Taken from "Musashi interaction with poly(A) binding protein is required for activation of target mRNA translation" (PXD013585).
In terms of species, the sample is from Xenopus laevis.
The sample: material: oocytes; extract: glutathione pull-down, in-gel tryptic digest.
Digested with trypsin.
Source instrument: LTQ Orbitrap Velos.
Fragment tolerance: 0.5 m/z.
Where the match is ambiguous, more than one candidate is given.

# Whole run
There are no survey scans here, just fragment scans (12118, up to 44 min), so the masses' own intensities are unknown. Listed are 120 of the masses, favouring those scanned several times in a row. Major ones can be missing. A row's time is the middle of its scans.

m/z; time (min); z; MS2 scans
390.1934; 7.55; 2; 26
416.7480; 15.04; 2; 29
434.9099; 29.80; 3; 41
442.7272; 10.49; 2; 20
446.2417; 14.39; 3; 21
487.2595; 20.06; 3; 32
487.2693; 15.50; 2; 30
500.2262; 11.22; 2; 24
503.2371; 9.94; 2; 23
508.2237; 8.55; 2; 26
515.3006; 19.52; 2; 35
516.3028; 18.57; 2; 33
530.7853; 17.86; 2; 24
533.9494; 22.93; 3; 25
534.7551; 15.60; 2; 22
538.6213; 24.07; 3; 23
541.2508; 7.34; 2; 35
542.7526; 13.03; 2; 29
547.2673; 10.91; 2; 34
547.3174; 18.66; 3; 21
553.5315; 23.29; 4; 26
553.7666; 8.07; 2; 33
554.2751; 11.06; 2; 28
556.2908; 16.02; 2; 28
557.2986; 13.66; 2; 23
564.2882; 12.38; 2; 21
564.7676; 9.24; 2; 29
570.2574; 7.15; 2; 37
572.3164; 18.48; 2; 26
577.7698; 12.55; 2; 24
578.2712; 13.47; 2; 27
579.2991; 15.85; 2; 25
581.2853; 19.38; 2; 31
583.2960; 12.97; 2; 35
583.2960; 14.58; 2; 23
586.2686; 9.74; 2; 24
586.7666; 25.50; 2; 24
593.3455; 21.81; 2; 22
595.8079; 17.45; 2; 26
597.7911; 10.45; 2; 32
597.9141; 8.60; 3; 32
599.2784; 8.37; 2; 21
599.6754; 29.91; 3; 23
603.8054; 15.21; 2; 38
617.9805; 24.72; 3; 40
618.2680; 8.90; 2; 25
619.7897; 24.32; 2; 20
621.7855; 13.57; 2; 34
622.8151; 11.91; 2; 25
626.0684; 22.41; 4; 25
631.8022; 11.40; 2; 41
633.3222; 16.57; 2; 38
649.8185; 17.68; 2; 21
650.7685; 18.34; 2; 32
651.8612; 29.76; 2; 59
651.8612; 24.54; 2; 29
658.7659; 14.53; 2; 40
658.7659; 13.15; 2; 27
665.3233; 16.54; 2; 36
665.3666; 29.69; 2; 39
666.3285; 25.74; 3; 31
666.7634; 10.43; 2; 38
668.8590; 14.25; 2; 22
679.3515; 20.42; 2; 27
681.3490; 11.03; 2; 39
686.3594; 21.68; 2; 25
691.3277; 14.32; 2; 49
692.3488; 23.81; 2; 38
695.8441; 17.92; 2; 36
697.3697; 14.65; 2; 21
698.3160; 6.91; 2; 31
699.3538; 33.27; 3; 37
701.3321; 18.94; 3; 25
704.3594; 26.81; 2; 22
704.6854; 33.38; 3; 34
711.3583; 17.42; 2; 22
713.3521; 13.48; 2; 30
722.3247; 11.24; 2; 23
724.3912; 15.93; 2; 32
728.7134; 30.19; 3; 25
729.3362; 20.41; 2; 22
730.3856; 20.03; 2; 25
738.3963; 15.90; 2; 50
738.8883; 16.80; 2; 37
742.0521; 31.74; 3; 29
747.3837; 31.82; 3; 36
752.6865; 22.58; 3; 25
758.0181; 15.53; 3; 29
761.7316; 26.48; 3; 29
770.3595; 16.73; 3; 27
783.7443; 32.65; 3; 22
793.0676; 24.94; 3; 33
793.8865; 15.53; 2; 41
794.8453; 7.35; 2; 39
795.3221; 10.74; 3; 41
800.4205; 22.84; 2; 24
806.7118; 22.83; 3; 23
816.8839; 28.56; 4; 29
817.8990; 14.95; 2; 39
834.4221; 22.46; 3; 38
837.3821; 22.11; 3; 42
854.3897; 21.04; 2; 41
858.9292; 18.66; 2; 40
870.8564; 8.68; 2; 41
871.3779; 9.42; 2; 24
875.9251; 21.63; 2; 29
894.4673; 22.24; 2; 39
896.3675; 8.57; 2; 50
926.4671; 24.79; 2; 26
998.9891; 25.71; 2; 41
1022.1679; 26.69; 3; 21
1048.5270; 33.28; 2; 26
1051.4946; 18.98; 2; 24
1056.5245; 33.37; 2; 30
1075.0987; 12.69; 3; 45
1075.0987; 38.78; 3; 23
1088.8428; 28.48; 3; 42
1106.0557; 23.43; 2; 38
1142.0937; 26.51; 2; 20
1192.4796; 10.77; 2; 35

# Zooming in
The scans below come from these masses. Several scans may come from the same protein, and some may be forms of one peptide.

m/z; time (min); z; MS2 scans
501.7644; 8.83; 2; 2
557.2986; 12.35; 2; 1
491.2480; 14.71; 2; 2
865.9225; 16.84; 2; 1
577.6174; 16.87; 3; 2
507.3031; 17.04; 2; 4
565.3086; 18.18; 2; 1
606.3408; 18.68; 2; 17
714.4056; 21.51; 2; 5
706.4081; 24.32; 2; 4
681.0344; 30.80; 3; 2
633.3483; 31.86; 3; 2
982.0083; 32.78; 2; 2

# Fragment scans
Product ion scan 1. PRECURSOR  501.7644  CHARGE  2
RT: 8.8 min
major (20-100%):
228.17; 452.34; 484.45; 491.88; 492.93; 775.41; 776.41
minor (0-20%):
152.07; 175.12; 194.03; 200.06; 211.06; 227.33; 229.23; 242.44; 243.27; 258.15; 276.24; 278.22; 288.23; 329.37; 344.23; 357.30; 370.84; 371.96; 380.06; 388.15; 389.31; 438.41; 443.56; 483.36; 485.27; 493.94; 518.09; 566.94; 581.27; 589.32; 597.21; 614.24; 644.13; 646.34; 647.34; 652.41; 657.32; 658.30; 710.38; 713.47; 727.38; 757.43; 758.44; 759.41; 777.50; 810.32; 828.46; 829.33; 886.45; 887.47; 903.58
Proposed peptides:
- RAQEELEK [0.85]
- ARQELEEK [0.10]
The evidence is split between these peptides.
Source protein: Brain-enriched guanylate kinase-associated protein isoform X1 (LOC108700476, A0A8J1LMQ6)
Assigned peaks (first sequence):
y2 +EK: 276.24
y3 +L: 389.31
y6 +QEE: 775.41
b2 +RA: 228.17
b4 +QE: 485.27
b5 +E: 614.24
b6 +L: 727.38
y2-H2O: 258.15
y6-H2O: 757.43
y6-NH3: 758.44
b2-NH3: 211.06
b6-NH3: 710.38
parent-H2O++: 492.93
y6 isotope: 776.41

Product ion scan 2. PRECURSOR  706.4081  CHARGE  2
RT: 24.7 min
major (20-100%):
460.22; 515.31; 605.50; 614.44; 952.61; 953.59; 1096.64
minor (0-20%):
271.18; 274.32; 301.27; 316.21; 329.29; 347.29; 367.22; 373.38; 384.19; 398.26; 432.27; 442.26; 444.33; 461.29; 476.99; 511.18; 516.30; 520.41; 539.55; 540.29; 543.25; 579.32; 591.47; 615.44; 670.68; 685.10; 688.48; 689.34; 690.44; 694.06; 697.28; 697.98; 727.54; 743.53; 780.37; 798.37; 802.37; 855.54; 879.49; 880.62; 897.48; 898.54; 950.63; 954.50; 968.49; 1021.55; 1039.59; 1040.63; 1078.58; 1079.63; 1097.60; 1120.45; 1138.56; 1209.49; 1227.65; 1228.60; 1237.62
Proposed peptides:
- LMQSPQIVAAVVR [0.99]
Source protein: LOC398496 protein (LOC398496, Q7ZWS3)
Assigned peaks:
y2 +VR: 274.32
y4 +AV: 444.33
y5 +A: 515.31
y6 +V: 614.44
y7 +I: 727.54
y8 +Q: 855.54
y9 +P: 952.61
y9++: 476.99
b4: 460.22
b7 +PQI: 798.37
b8 +V: 897.48
b9 +A: 968.49
b11 +AV: 1138.56
b12 +V: 1237.62
b4-H2O: 442.26
b5-NH3: 540.29
b7-H2O: 780.37
b8-H2O: 879.49
b9-H2O: 950.63
a4: 432.27
y3 or b3: 373.38
b10 or y10: 1039.59
parent-H2O++: 697.28
b4 isotope: 461.29
y5 isotope: 516.30
y6 isotope: 615.44
b8 isotope: 898.54
y9 isotope: 953.59

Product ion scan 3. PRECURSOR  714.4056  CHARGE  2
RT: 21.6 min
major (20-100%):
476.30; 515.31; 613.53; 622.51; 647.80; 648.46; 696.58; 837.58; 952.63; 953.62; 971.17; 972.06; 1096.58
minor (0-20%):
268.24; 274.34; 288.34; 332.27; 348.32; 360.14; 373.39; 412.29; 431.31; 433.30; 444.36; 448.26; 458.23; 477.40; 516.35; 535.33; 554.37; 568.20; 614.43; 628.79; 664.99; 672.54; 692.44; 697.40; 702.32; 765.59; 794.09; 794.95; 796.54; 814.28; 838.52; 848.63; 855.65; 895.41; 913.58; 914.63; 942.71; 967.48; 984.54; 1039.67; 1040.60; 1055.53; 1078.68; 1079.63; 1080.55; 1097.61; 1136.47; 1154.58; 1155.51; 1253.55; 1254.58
Relative to scan 2, this peptide measures about 16.00 Da heavier. Recurring here: scan 2's y2, y4, y5, y6, y8 and y9. Moved by the same mass: that scan's b4 to 476.30, b8 to 913.58, b9 to 984.54, b11 to 1154.58.
Proposed peptides:
- LM[Oxidation]QSPQIVAAVVR [0.99]
Source protein: LOC398496 protein (LOC398496, Q7ZWS3)
Assigned peaks:
y2 +VR: 274.34
y3 +V: 373.39
y4 +A: 444.36
y5 +A: 515.31
y6 +V: 614.43
y8 +QI: 855.65
y9 +P: 952.63
y10 +S: 1039.67
b4: 476.30
b8: 913.58
b9 +A: 984.54
b10 +A: 1055.53
b11 +V: 1154.58
y8-H2O: 837.58
b4-H2O: 458.23
b7-H2O: 796.54
b8-H2O: 895.41
b9-NH3: 967.48
a4: 448.26
b4 isotope: 477.40
y5 isotope: 516.35
b8 isotope: 914.63
y9 isotope: 953.62
y10 isotope: 1040.60
b11 isotope: 1155.51

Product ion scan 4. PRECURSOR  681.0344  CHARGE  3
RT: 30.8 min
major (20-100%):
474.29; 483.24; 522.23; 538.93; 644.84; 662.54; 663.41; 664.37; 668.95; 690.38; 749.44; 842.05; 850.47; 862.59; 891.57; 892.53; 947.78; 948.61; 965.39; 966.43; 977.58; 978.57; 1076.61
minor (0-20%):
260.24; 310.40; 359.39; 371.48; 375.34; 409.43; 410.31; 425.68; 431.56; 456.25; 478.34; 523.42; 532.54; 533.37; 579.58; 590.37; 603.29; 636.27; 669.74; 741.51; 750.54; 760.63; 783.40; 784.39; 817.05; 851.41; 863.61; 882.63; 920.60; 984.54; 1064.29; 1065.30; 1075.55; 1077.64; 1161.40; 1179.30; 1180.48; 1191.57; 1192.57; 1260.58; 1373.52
Proposed peptides:
- LPVVIGGLLDVDC[Carbamidomethyl]SEDVIK [0.99]
Source protein: a variant or close relative of Clathrin heavy chain (cltc.S, A0A8J1MF51)
Assigned peaks:
y2 +IK: 260.24
y3 +V: 359.39
y4 +D: 474.29
y5 +E: 603.29
y6 +S: 690.38
y7 +C[Carbamidomethyl]: 850.47
y7++: 425.68
y8 +D: 965.39
y8++: 483.24
y9++ +V: 532.54
y10++ +D: 590.37
y14++: 760.63
y15++ +I: 817.05
b5: 522.23
b7 +GG: 636.27
b8 +L: 749.44
b8++: 375.34
b9 +L: 862.59
b10 +D: 977.58
b11 +V: 1076.61
b11++: 538.93
b12 +D: 1191.57
b16++: 842.05
b17++ +V: 891.57
b18++ +I: 947.78
y4-H2O: 456.25
y10-H2O: 1161.40
b17-H2O++: 882.63
b5 isotope: 523.42
b8 isotope: 750.54
y7 isotope: 851.41
b9 isotope: 863.61
y8 isotope: 966.43
b10 isotope: 978.57
b11 isotope: 1077.64
b12 isotope: 1192.57

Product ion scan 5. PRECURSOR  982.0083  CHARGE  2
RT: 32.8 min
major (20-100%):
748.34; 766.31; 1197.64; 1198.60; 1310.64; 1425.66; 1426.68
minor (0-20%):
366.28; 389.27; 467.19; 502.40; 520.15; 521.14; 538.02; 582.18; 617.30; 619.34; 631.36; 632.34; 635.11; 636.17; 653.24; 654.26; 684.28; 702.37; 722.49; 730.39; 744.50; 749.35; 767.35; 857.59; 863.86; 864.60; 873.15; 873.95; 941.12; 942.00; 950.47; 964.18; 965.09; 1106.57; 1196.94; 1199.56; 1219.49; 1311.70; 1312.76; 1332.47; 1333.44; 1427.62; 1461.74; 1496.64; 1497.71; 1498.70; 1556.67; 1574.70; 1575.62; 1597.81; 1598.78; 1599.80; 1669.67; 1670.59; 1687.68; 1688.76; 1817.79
Proposed peptides:
- AFM[Oxidation]TADLPNELIELLEK [0.65]
- SFMTADLPNELIELLEK [0.25]
The evidence is split between these peptides.
Source protein: Clathrin heavy chain (cltc.S, A0A8J1MF51), if the peptide is right
Assigned peaks (first sequence):
y3 +LEK: 389.27
y4 +L: 502.40
y5 +E: 631.36
y6 +I: 744.50
y7 +L: 857.59
y10 +PNE: 1197.64
y11 +L: 1310.64
y12 +D: 1425.66
y13 +A: 1496.64
y14 +T: 1597.81
y15++ +M[Oxidation]: 873.15
b3 +AFM[Oxidation]: 366.28
b4 +T: 467.19
b5 +A: 538.02
b6 +D: 653.24
b7 +L: 766.31
b11: 1219.49
b12 +I: 1332.47
b13 +E: 1461.74
b14 +L: 1574.70
b15 +L: 1687.68
b5-H2O: 520.15
b6-H2O: 635.11
b7-H2O: 748.34
b14-H2O: 1556.67
b5-H2O isotope: 521.14
y5 isotope: 632.34
b6-H2O isotope: 636.17
b6 isotope: 654.26
b7-H2O isotope: 749.35
b7 isotope: 767.35
y10 isotope: 1198.60
y11 isotope: 1311.70
b12 isotope: 1333.44
y12 isotope: 1426.68
y13 isotope: 1497.71
b14 isotope: 1575.62
y14 isotope: 1598.78
b15 isotope: 1688.76

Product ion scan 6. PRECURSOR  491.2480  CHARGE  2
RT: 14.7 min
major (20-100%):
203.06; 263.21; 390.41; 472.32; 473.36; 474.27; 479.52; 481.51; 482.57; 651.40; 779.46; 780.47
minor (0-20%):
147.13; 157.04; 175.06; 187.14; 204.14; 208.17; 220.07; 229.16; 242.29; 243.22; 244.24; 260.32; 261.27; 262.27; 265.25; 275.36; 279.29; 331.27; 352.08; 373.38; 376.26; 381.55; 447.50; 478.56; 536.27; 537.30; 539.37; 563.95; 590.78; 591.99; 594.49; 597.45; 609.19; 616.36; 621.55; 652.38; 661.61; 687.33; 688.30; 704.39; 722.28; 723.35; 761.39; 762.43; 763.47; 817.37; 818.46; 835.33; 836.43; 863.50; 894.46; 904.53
Proposed peptides:
- SDQDYLLK [0.99]
Source protein: Proliferation-associated protein 2G4 (Pa2g4, Q7ZXR5)
Assigned peaks:
y1 +K: 147.13
y2 +L: 260.32
y3 +L: 373.38
y4 +Y: 536.27
y5 +D: 651.40
y6 +Q: 779.46
y6++: 390.41
y7 +D: 894.46
b2 +SD: 203.06
b3 +Q: 331.27
b5 +DY: 609.19
b6 +L: 722.28
b7 +L: 835.33
y6-H2O: 761.39
y6-NH3: 762.43
b6-H2O: 704.39
b7-H2O: 817.37
a2: 175.06
parent-H2O++: 482.57
y4 isotope: 537.30
y5 isotope: 652.38
b6 isotope: 723.35
y6 isotope: 780.47
b7 isotope: 836.43

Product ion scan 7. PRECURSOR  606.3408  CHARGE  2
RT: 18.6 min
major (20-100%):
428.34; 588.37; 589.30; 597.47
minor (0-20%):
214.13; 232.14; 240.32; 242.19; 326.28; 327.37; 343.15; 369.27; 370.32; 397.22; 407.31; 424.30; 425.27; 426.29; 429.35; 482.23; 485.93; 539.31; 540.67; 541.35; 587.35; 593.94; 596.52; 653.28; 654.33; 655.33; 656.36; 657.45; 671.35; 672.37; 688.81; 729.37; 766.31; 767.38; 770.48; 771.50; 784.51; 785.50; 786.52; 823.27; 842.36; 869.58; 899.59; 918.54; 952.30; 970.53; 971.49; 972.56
Proposed peptides:
- EGKLIMGIGHR selected as M+1 [0.99]
Source protein: ATP-citrate synthase (acly.L, A0A8J0TTH1)
Assigned peaks:
y3 +GHR: 369.27
y4 +I: 482.23
y5 +G: 539.31
b4: 428.34
b5 +I: 541.35
b7 +MG: 729.37
b8 +I: 842.36
y6-NH3: 653.28
b6-H2O: 654.33
parent-H2O++: 596.52
b4 isotope: 429.35

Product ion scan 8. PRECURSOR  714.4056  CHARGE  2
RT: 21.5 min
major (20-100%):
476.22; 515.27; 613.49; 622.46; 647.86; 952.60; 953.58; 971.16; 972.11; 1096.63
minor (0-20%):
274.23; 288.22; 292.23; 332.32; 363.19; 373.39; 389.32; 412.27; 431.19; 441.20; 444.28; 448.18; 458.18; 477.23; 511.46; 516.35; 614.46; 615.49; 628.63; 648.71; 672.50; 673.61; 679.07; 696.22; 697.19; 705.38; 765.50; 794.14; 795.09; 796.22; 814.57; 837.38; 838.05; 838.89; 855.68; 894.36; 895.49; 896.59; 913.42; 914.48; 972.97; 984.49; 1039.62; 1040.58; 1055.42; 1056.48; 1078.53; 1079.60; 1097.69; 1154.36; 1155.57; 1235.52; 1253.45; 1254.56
The same precursor as scan 3 and at about the same time. Recurring here: that scan's b10, y2, y3, y4, y5, y8, y9 and y10.
Proposed peptides:
- LM[Oxidation]QSPQIVAAVVR [0.99]
Source protein: LOC398496 protein (LOC398496, Q7ZWS3)
Assigned peaks:
y2 +VR: 274.23
y3 +V: 373.39
y4 +A: 444.28
y5 +A: 515.27
y8 +QIV: 855.68
y9 +P: 952.60
y10 +S: 1039.62
b3 +LM[Oxidation]Q: 389.32
b4 +S: 476.22
b7 +PQI: 814.57
b8 +V: 913.42
b9 +A: 984.49
b10 +A: 1055.42
b4-H2O: 458.18
b8-H2O: 895.49
b12-H2O: 1235.52
a4: 448.18
parent-H2O++: 705.38
b4 isotope: 477.23
y5 isotope: 516.35
b8 isotope: 914.48
y9 isotope: 953.58
y10 isotope: 1040.58
b10 isotope: 1056.48

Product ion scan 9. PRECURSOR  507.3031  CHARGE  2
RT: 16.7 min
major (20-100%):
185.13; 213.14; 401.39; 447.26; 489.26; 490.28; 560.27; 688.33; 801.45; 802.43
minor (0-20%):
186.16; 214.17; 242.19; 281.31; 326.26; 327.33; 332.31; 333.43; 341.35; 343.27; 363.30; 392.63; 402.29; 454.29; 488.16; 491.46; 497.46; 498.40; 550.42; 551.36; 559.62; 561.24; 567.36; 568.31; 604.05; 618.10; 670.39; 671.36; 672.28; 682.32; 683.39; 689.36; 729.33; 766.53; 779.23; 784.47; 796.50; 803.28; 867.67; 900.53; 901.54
Proposed peptides:
- LVLQIDNAK [0.60]
- IVLQIDNAK [0.35]
Leucine and isoleucine cannot be told apart here.
Assigned peaks (first sequence):
y3 +NAK: 332.31
y4 +D: 447.26
y5 +I: 560.27
y6 +Q: 688.33
y7 +L: 801.45
y7++: 401.39
b2 +LV: 213.14
b3 +L: 326.26
b4 +Q: 454.29
b5 +I: 567.36
b6 +D: 682.32
b7 +N: 796.50
b8 +A: 867.67
y6-NH3: 671.36
y7-NH3: 784.47
b5-NH3: 550.42
a2: 185.13
y5 isotope: 561.24
b5 isotope: 568.31
b6 isotope: 683.39
y6 isotope: 689.36
y7 isotope: 802.43

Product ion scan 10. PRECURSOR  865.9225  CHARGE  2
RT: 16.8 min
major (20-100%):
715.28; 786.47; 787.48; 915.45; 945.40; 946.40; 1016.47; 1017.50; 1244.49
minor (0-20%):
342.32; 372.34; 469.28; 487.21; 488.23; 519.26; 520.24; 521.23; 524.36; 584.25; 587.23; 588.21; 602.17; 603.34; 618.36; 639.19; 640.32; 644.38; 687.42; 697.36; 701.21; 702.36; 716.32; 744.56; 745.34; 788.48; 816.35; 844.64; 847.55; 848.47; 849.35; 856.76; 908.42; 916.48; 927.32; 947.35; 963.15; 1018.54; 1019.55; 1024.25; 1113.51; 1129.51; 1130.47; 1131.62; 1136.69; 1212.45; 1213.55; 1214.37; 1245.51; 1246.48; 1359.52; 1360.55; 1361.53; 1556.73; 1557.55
Proposed peptides:
- ASDKDDIAEPAVC[Carbamidomethyl]ALR [0.90]
Source protein: LOC398496 protein (LOC398496, Q7ZWS3)
Assigned peaks:
y4: 519.26
y5 +V: 618.36
y7 +PA: 786.47
y8 +E: 915.45
b7: 745.34
b8 +A: 816.35
b9 +E: 945.40
b11 +PA: 1113.51
b12 +V: 1212.45
b15 +C[Carbamidomethyl]AL: 1556.73
y3-NH3: 342.32
b9-H2O: 927.32
parent-H2O++: 856.76
y4 isotope: 520.24
y7 isotope: 787.48
y8 isotope: 916.48
b9 isotope: 946.40
b12 isotope: 1213.55
b15 isotope: 1557.55

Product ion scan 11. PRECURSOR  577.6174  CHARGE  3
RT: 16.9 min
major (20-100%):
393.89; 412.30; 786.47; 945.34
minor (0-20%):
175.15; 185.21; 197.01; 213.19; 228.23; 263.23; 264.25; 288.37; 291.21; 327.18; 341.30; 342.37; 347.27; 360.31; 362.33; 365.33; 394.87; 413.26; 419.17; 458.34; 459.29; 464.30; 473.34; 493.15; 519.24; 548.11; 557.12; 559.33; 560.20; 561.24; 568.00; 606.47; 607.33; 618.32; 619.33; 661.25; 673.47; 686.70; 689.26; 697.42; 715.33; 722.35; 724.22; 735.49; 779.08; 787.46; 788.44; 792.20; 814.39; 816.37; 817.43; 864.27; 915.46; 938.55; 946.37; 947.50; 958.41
The same neutral mass as scan 10, in a different charge state and at about the same time. Shared peaks include scan 10's b8, b9, y4, y5, y7 and y8.
Proposed peptides:
- ASDKDDIAEPAVC[Carbamidomethyl]ALR [0.99]
Source protein: LOC398496 protein (LOC398496, Q7ZWS3)
Assigned peaks:
y4: 519.24
y5 +V: 618.32
y6 +A: 689.26
y7 +P: 786.47
y7++: 393.89
y8 +E: 915.46
y8++: 458.34
b8: 816.37
b9 +E: 945.34
b9++: 473.34
b11++ +PA: 557.12
b13++ +VC[Carbamidomethyl]: 686.70
b14++ +A: 722.35
b15++ +L: 779.08
y3-H2O: 341.30
b9-H2O++: 464.30
y5 isotope: 619.33
y7 isotope: 787.46
b8 isotope: 817.43
b9 isotope: 946.37

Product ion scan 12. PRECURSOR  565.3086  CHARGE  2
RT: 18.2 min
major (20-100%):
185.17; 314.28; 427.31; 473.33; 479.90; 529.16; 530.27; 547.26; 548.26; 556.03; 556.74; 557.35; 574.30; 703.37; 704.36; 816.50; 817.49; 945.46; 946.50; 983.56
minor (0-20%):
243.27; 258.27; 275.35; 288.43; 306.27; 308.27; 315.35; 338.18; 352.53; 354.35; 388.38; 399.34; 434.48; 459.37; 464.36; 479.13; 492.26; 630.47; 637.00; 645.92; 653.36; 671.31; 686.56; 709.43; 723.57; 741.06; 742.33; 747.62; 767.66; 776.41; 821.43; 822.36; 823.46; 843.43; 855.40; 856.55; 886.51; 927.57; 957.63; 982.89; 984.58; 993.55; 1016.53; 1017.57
Proposed peptides:
- LADLEEALQK [0.99]
Source protein: Keratin, type II cytoskeletal 5-like (krt61.S, A0A8J0UKL1) (or a close relative)
Assigned peaks:
y2 +QK: 275.35
y3 +L: 388.38
y4 +A: 459.37
y8: 945.46
y8++: 473.33
y9 +A: 1016.53
b2 +LA: 185.17
b6: 671.31
b7 +A: 742.33
b8 +L: 855.40
b9 +Q: 983.56
y2-NH3: 258.27
y8-H2O: 927.57
b6-H2O: 653.36
parent-H2O++: 556.03
b8 isotope: 856.55
y8 isotope: 946.50
b9 isotope: 984.58
y9 isotope: 1017.57

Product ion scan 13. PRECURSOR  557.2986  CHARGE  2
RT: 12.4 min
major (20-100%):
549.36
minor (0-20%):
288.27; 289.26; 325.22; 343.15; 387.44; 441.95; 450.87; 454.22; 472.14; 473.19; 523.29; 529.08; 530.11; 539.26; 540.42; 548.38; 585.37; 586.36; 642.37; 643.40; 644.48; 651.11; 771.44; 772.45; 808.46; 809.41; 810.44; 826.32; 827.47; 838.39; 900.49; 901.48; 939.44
Proposed peptides:
- DSTQPIPSIR [0.95]
Source protein: G protein-regulated inducer of neurite outgrowth 3 (gprin3.S, A0A1L8HME8)
Assigned peaks:
y2 +IR: 288.27
y4 +PS: 472.14
y5 +I: 585.37
b5: 529.08
b6 +I: 642.37
b8 +PS: 826.32
b9 +I: 939.44
b8-NH3: 809.41
parent-H2O++: 548.38
y4 isotope: 473.19
y5 isotope: 586.36
b6 isotope: 643.40
b8 isotope: 827.47

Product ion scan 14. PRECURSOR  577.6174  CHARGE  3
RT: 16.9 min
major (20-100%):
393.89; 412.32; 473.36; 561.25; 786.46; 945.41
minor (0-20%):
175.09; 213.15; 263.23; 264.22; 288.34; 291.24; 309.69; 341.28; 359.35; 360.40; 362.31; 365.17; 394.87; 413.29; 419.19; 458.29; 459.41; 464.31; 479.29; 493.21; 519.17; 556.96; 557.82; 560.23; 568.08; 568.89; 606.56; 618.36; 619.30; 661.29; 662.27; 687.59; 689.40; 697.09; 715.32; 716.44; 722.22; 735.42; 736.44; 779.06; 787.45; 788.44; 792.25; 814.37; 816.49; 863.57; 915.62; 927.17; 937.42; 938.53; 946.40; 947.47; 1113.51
Same precursor as scan 11 and at about the same time. The peaks in common include that scan's b15++, y4, y5, y6, y7, y7++, y8 and y8++.
Proposed peptides:
- ASDKDDIAEPAVC[Carbamidomethyl]ALR [0.99]
Source protein: LOC398496 protein (LOC398496, Q7ZWS3)
Assigned peaks:
y1 +R: 175.09
y2 +L: 288.34
y3 +A: 359.35
y4 +C[Carbamidomethyl]: 519.17
y5 +V: 618.36
y5++: 309.69
y6 +A: 689.40
y7 +P: 786.46
y7++: 393.89
y8 +E: 915.62
y8++: 458.29
b8: 816.49
b9 +E: 945.41
b9++: 473.36
b11 +PA: 1113.51
b12++ +V: 606.56
b15++ +C[Carbamidomethyl]AL: 779.06
y3-H2O: 341.28
b9-H2O++: 464.31
y5 isotope: 619.30
y7 isotope: 787.45
b9 isotope: 946.40

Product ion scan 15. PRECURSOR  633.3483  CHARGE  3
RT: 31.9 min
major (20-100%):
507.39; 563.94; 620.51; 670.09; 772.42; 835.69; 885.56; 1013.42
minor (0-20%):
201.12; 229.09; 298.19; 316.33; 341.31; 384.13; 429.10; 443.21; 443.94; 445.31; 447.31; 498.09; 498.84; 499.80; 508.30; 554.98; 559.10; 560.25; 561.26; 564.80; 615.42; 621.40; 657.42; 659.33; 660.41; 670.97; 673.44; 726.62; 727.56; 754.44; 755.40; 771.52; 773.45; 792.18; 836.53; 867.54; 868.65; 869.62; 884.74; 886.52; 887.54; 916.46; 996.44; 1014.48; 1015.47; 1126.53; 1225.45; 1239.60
Proposed peptides:
- MTPEQLAIKNVGKQDPK selected as M+1 [0.30]
- AERLEWVEIIEPRTR selected as M+1 [0.05]
The evidence is split between these peptides.
Source protein: 26S proteasome non-ATPase regulatory subunit 14 (XELAEV_18044622mg, A0A974BUX2), if the peptide is right
Assigned peaks (first sequence):
y5: 615.42
y8 +NVG: 885.56
y9 +K: 1013.42
y9++: 507.39
y10++ or b10++: 563.94
y8 isotope: 886.52
y9 isotope: 1014.48

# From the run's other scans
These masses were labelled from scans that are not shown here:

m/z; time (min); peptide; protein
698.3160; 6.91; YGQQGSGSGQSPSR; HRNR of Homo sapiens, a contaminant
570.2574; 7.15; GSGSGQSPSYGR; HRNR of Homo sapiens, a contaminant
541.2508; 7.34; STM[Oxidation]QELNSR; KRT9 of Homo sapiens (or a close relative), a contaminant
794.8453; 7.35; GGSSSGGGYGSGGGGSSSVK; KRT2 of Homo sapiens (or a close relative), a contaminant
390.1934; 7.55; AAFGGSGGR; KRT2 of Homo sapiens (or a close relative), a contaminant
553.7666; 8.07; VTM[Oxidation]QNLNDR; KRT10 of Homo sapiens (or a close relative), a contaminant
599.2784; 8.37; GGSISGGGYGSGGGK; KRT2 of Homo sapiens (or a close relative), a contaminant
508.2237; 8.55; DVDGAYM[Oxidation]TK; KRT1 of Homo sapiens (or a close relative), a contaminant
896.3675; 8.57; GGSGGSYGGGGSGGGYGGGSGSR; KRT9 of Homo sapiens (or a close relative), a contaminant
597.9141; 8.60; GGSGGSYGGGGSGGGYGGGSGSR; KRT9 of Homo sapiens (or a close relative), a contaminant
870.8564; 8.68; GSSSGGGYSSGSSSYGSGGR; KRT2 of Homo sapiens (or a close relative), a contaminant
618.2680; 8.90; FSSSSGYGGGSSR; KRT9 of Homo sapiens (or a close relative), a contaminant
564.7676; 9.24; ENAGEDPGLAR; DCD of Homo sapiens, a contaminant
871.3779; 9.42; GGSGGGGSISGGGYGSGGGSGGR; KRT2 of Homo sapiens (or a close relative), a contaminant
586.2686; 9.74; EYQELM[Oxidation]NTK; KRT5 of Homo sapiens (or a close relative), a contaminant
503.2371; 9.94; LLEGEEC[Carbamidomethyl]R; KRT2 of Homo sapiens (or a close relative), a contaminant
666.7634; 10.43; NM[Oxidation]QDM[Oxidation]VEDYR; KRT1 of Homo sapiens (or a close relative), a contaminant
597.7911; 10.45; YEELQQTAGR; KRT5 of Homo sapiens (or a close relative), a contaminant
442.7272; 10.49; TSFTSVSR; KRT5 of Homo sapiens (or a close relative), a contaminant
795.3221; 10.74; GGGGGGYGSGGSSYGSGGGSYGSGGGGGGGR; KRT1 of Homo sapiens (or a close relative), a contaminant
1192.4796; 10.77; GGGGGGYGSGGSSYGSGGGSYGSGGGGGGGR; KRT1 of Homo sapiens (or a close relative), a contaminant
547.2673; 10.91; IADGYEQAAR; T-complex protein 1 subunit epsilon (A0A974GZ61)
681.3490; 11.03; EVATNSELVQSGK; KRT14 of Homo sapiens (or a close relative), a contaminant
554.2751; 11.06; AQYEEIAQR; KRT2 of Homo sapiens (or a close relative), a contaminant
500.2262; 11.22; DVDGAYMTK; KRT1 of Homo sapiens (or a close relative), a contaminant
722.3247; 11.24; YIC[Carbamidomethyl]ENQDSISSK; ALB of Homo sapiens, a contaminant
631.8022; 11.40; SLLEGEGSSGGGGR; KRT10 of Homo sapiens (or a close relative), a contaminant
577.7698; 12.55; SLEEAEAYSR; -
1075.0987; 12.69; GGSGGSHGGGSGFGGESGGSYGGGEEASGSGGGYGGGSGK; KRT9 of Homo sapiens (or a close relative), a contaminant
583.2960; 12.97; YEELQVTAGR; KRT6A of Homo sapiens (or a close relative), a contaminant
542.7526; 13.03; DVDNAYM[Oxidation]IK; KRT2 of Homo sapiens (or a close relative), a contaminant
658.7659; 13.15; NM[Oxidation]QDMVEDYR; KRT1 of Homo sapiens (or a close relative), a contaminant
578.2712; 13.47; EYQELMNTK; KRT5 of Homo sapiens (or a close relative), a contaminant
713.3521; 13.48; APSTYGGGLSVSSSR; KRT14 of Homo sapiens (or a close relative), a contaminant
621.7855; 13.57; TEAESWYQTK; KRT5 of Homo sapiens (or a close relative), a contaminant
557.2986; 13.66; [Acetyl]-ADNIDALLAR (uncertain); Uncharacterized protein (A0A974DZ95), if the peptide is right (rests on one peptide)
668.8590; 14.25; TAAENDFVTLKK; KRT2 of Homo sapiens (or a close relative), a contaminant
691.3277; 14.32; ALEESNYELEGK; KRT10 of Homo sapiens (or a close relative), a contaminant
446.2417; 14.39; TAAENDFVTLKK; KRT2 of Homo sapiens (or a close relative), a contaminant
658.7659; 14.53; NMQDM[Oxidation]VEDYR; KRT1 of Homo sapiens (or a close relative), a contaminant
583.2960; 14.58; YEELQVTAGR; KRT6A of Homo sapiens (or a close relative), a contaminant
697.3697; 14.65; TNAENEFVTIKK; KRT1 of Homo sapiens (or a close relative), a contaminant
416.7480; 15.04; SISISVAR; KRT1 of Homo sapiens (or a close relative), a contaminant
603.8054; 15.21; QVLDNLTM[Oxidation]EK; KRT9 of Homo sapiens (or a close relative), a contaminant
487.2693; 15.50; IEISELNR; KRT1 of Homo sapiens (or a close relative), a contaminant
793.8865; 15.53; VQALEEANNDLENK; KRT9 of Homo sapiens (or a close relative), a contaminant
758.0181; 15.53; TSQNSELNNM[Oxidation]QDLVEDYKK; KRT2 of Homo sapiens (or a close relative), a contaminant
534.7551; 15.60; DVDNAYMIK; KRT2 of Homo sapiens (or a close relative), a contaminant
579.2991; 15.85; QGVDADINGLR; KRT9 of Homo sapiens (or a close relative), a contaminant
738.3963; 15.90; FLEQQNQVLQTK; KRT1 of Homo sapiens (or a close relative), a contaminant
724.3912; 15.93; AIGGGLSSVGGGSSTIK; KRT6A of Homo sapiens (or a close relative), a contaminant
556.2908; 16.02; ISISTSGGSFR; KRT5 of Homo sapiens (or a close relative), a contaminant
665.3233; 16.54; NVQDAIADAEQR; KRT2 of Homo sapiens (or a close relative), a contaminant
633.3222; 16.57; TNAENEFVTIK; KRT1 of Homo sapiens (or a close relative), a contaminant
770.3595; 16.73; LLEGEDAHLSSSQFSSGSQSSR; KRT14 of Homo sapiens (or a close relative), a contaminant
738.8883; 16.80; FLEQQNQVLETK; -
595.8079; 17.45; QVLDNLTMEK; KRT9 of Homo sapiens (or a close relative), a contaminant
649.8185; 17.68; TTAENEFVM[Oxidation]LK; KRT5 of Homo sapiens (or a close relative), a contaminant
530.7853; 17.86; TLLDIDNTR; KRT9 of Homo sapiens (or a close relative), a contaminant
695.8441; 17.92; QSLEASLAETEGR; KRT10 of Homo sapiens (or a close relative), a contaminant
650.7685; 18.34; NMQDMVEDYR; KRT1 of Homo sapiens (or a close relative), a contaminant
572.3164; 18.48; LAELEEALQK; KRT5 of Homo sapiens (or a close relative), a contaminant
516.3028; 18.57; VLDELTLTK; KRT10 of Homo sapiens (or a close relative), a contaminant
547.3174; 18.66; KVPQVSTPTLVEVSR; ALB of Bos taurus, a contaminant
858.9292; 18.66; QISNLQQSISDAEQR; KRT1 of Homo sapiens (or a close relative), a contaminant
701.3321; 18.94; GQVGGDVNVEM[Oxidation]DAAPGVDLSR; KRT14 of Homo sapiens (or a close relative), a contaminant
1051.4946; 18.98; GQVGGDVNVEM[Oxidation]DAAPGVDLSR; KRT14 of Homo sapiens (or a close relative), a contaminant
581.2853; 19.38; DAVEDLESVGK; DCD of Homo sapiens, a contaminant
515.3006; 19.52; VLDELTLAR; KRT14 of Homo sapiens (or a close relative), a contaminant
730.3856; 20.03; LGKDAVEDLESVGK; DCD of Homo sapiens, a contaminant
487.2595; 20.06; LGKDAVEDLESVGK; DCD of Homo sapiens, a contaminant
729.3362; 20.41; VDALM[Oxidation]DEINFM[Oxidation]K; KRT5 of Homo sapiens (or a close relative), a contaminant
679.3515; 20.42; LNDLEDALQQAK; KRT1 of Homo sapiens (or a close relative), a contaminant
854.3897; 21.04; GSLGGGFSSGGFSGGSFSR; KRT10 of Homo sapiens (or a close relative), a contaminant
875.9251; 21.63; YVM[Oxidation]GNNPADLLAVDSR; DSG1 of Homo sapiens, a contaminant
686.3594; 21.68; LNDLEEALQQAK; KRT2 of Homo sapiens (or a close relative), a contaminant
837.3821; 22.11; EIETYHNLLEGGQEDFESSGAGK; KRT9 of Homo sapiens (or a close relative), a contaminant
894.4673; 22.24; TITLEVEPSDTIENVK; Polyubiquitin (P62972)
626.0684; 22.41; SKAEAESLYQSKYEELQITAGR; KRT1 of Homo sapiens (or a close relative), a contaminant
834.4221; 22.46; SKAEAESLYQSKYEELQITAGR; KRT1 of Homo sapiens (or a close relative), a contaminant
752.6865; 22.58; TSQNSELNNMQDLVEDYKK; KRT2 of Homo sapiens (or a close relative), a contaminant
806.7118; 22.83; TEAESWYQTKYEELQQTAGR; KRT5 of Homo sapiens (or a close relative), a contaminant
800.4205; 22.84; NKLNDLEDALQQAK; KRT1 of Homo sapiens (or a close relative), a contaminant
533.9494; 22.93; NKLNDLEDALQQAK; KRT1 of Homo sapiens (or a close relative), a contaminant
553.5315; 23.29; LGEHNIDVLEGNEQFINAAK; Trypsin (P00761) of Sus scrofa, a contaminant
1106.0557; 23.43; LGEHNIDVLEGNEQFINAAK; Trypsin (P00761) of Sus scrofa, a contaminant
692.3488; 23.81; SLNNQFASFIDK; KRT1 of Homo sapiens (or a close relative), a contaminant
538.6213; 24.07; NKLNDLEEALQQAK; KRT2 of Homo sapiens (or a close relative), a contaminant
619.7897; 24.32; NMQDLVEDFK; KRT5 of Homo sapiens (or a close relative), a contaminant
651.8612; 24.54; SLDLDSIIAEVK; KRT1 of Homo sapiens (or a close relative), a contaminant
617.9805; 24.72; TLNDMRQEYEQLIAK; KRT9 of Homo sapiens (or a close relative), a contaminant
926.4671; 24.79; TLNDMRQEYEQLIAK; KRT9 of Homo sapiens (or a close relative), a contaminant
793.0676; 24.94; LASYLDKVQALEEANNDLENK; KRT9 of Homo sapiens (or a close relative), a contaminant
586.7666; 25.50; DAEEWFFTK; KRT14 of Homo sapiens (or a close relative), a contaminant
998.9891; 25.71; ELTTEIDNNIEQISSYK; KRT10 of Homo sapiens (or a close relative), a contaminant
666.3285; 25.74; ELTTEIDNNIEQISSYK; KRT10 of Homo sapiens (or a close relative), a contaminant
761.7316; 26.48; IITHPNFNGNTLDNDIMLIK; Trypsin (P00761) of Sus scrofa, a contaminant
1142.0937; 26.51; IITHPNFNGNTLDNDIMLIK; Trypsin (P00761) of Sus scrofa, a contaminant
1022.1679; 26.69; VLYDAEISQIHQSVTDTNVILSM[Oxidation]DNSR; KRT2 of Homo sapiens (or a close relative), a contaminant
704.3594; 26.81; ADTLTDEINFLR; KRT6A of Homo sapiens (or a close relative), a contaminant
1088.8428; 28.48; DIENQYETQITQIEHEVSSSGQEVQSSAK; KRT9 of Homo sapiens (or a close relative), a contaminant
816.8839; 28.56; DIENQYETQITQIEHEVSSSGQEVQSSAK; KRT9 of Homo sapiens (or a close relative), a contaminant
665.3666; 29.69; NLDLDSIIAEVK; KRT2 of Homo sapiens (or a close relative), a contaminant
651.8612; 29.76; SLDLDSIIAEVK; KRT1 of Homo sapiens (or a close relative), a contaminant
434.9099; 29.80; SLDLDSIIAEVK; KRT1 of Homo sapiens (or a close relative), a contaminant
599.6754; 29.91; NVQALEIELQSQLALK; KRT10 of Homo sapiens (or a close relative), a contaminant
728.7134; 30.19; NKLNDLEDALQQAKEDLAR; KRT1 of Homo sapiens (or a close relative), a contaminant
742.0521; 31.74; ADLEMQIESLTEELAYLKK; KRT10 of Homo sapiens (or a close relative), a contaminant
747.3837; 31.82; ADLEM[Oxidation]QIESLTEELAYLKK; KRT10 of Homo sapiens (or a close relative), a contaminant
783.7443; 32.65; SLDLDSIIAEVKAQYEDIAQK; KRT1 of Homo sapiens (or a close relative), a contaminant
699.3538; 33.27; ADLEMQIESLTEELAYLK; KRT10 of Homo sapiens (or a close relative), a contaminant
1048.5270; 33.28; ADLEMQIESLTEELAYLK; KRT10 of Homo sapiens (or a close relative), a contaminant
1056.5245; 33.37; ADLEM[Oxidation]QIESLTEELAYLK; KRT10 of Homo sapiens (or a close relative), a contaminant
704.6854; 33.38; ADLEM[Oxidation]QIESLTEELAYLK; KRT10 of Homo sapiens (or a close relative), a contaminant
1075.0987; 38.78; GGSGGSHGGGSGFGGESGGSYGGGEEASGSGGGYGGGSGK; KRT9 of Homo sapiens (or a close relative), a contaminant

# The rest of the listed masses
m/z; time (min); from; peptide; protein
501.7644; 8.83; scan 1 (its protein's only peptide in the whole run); RAQEELEK; Brain-enriched guanylate kinase-associated protein isoform X1 (A0A8J1LMQ6) (rests on one peptide)
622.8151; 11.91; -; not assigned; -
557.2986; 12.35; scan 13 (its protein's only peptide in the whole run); DSTQPIPSIR; gprin3.S (rests on one peptide)
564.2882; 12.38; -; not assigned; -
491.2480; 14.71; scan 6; SDQDYLLK; Pa2g4
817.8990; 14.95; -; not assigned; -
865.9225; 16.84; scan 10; ASDKDDIAEPAVC[Carbamidomethyl]ALR; LOC398496 protein (Q7ZWS3)
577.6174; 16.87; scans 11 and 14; ASDKDDIAEPAVC[Carbamidomethyl]ALR; LOC398496 protein (Q7ZWS3)
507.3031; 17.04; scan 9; LVLQIDNAK (I or L uncertain); -
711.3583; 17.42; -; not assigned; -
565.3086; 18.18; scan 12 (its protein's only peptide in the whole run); LADLEEALQK; krt61.S (or a close relative) (rests on one peptide)
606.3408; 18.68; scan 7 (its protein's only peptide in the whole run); EGKLIMGIGHR selected as M+1; acly.L (rests on one peptide)
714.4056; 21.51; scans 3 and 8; LM[Oxidation]QSPQIVAAVVR; LOC398496 protein (Q7ZWS3)
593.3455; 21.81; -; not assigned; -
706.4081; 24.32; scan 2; LMQSPQIVAAVVR; LOC398496 protein (Q7ZWS3)
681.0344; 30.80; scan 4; LPVVIGGLLDVDC[Carbamidomethyl]SEDVIK; a variant or close relative of cltc.S
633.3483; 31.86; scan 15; MTPEQLAIKNVGKQDPK selected as M+1 (only a guess); 26S proteasome non-ATPase regulatory subunit 14 (A0A974BUX2), if the peptide is right
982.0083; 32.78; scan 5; AFM[Oxidation]TADLPNELIELLEK (uncertain); cltc.S, if the peptide is right

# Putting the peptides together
- Scans 2, 3, 8, 10, 11 and 14: 2 peptides of LOC398496 protein (LOC398496, Q7ZWS3). These scans cover residues 208-220 and 474-489 of its 769 residues.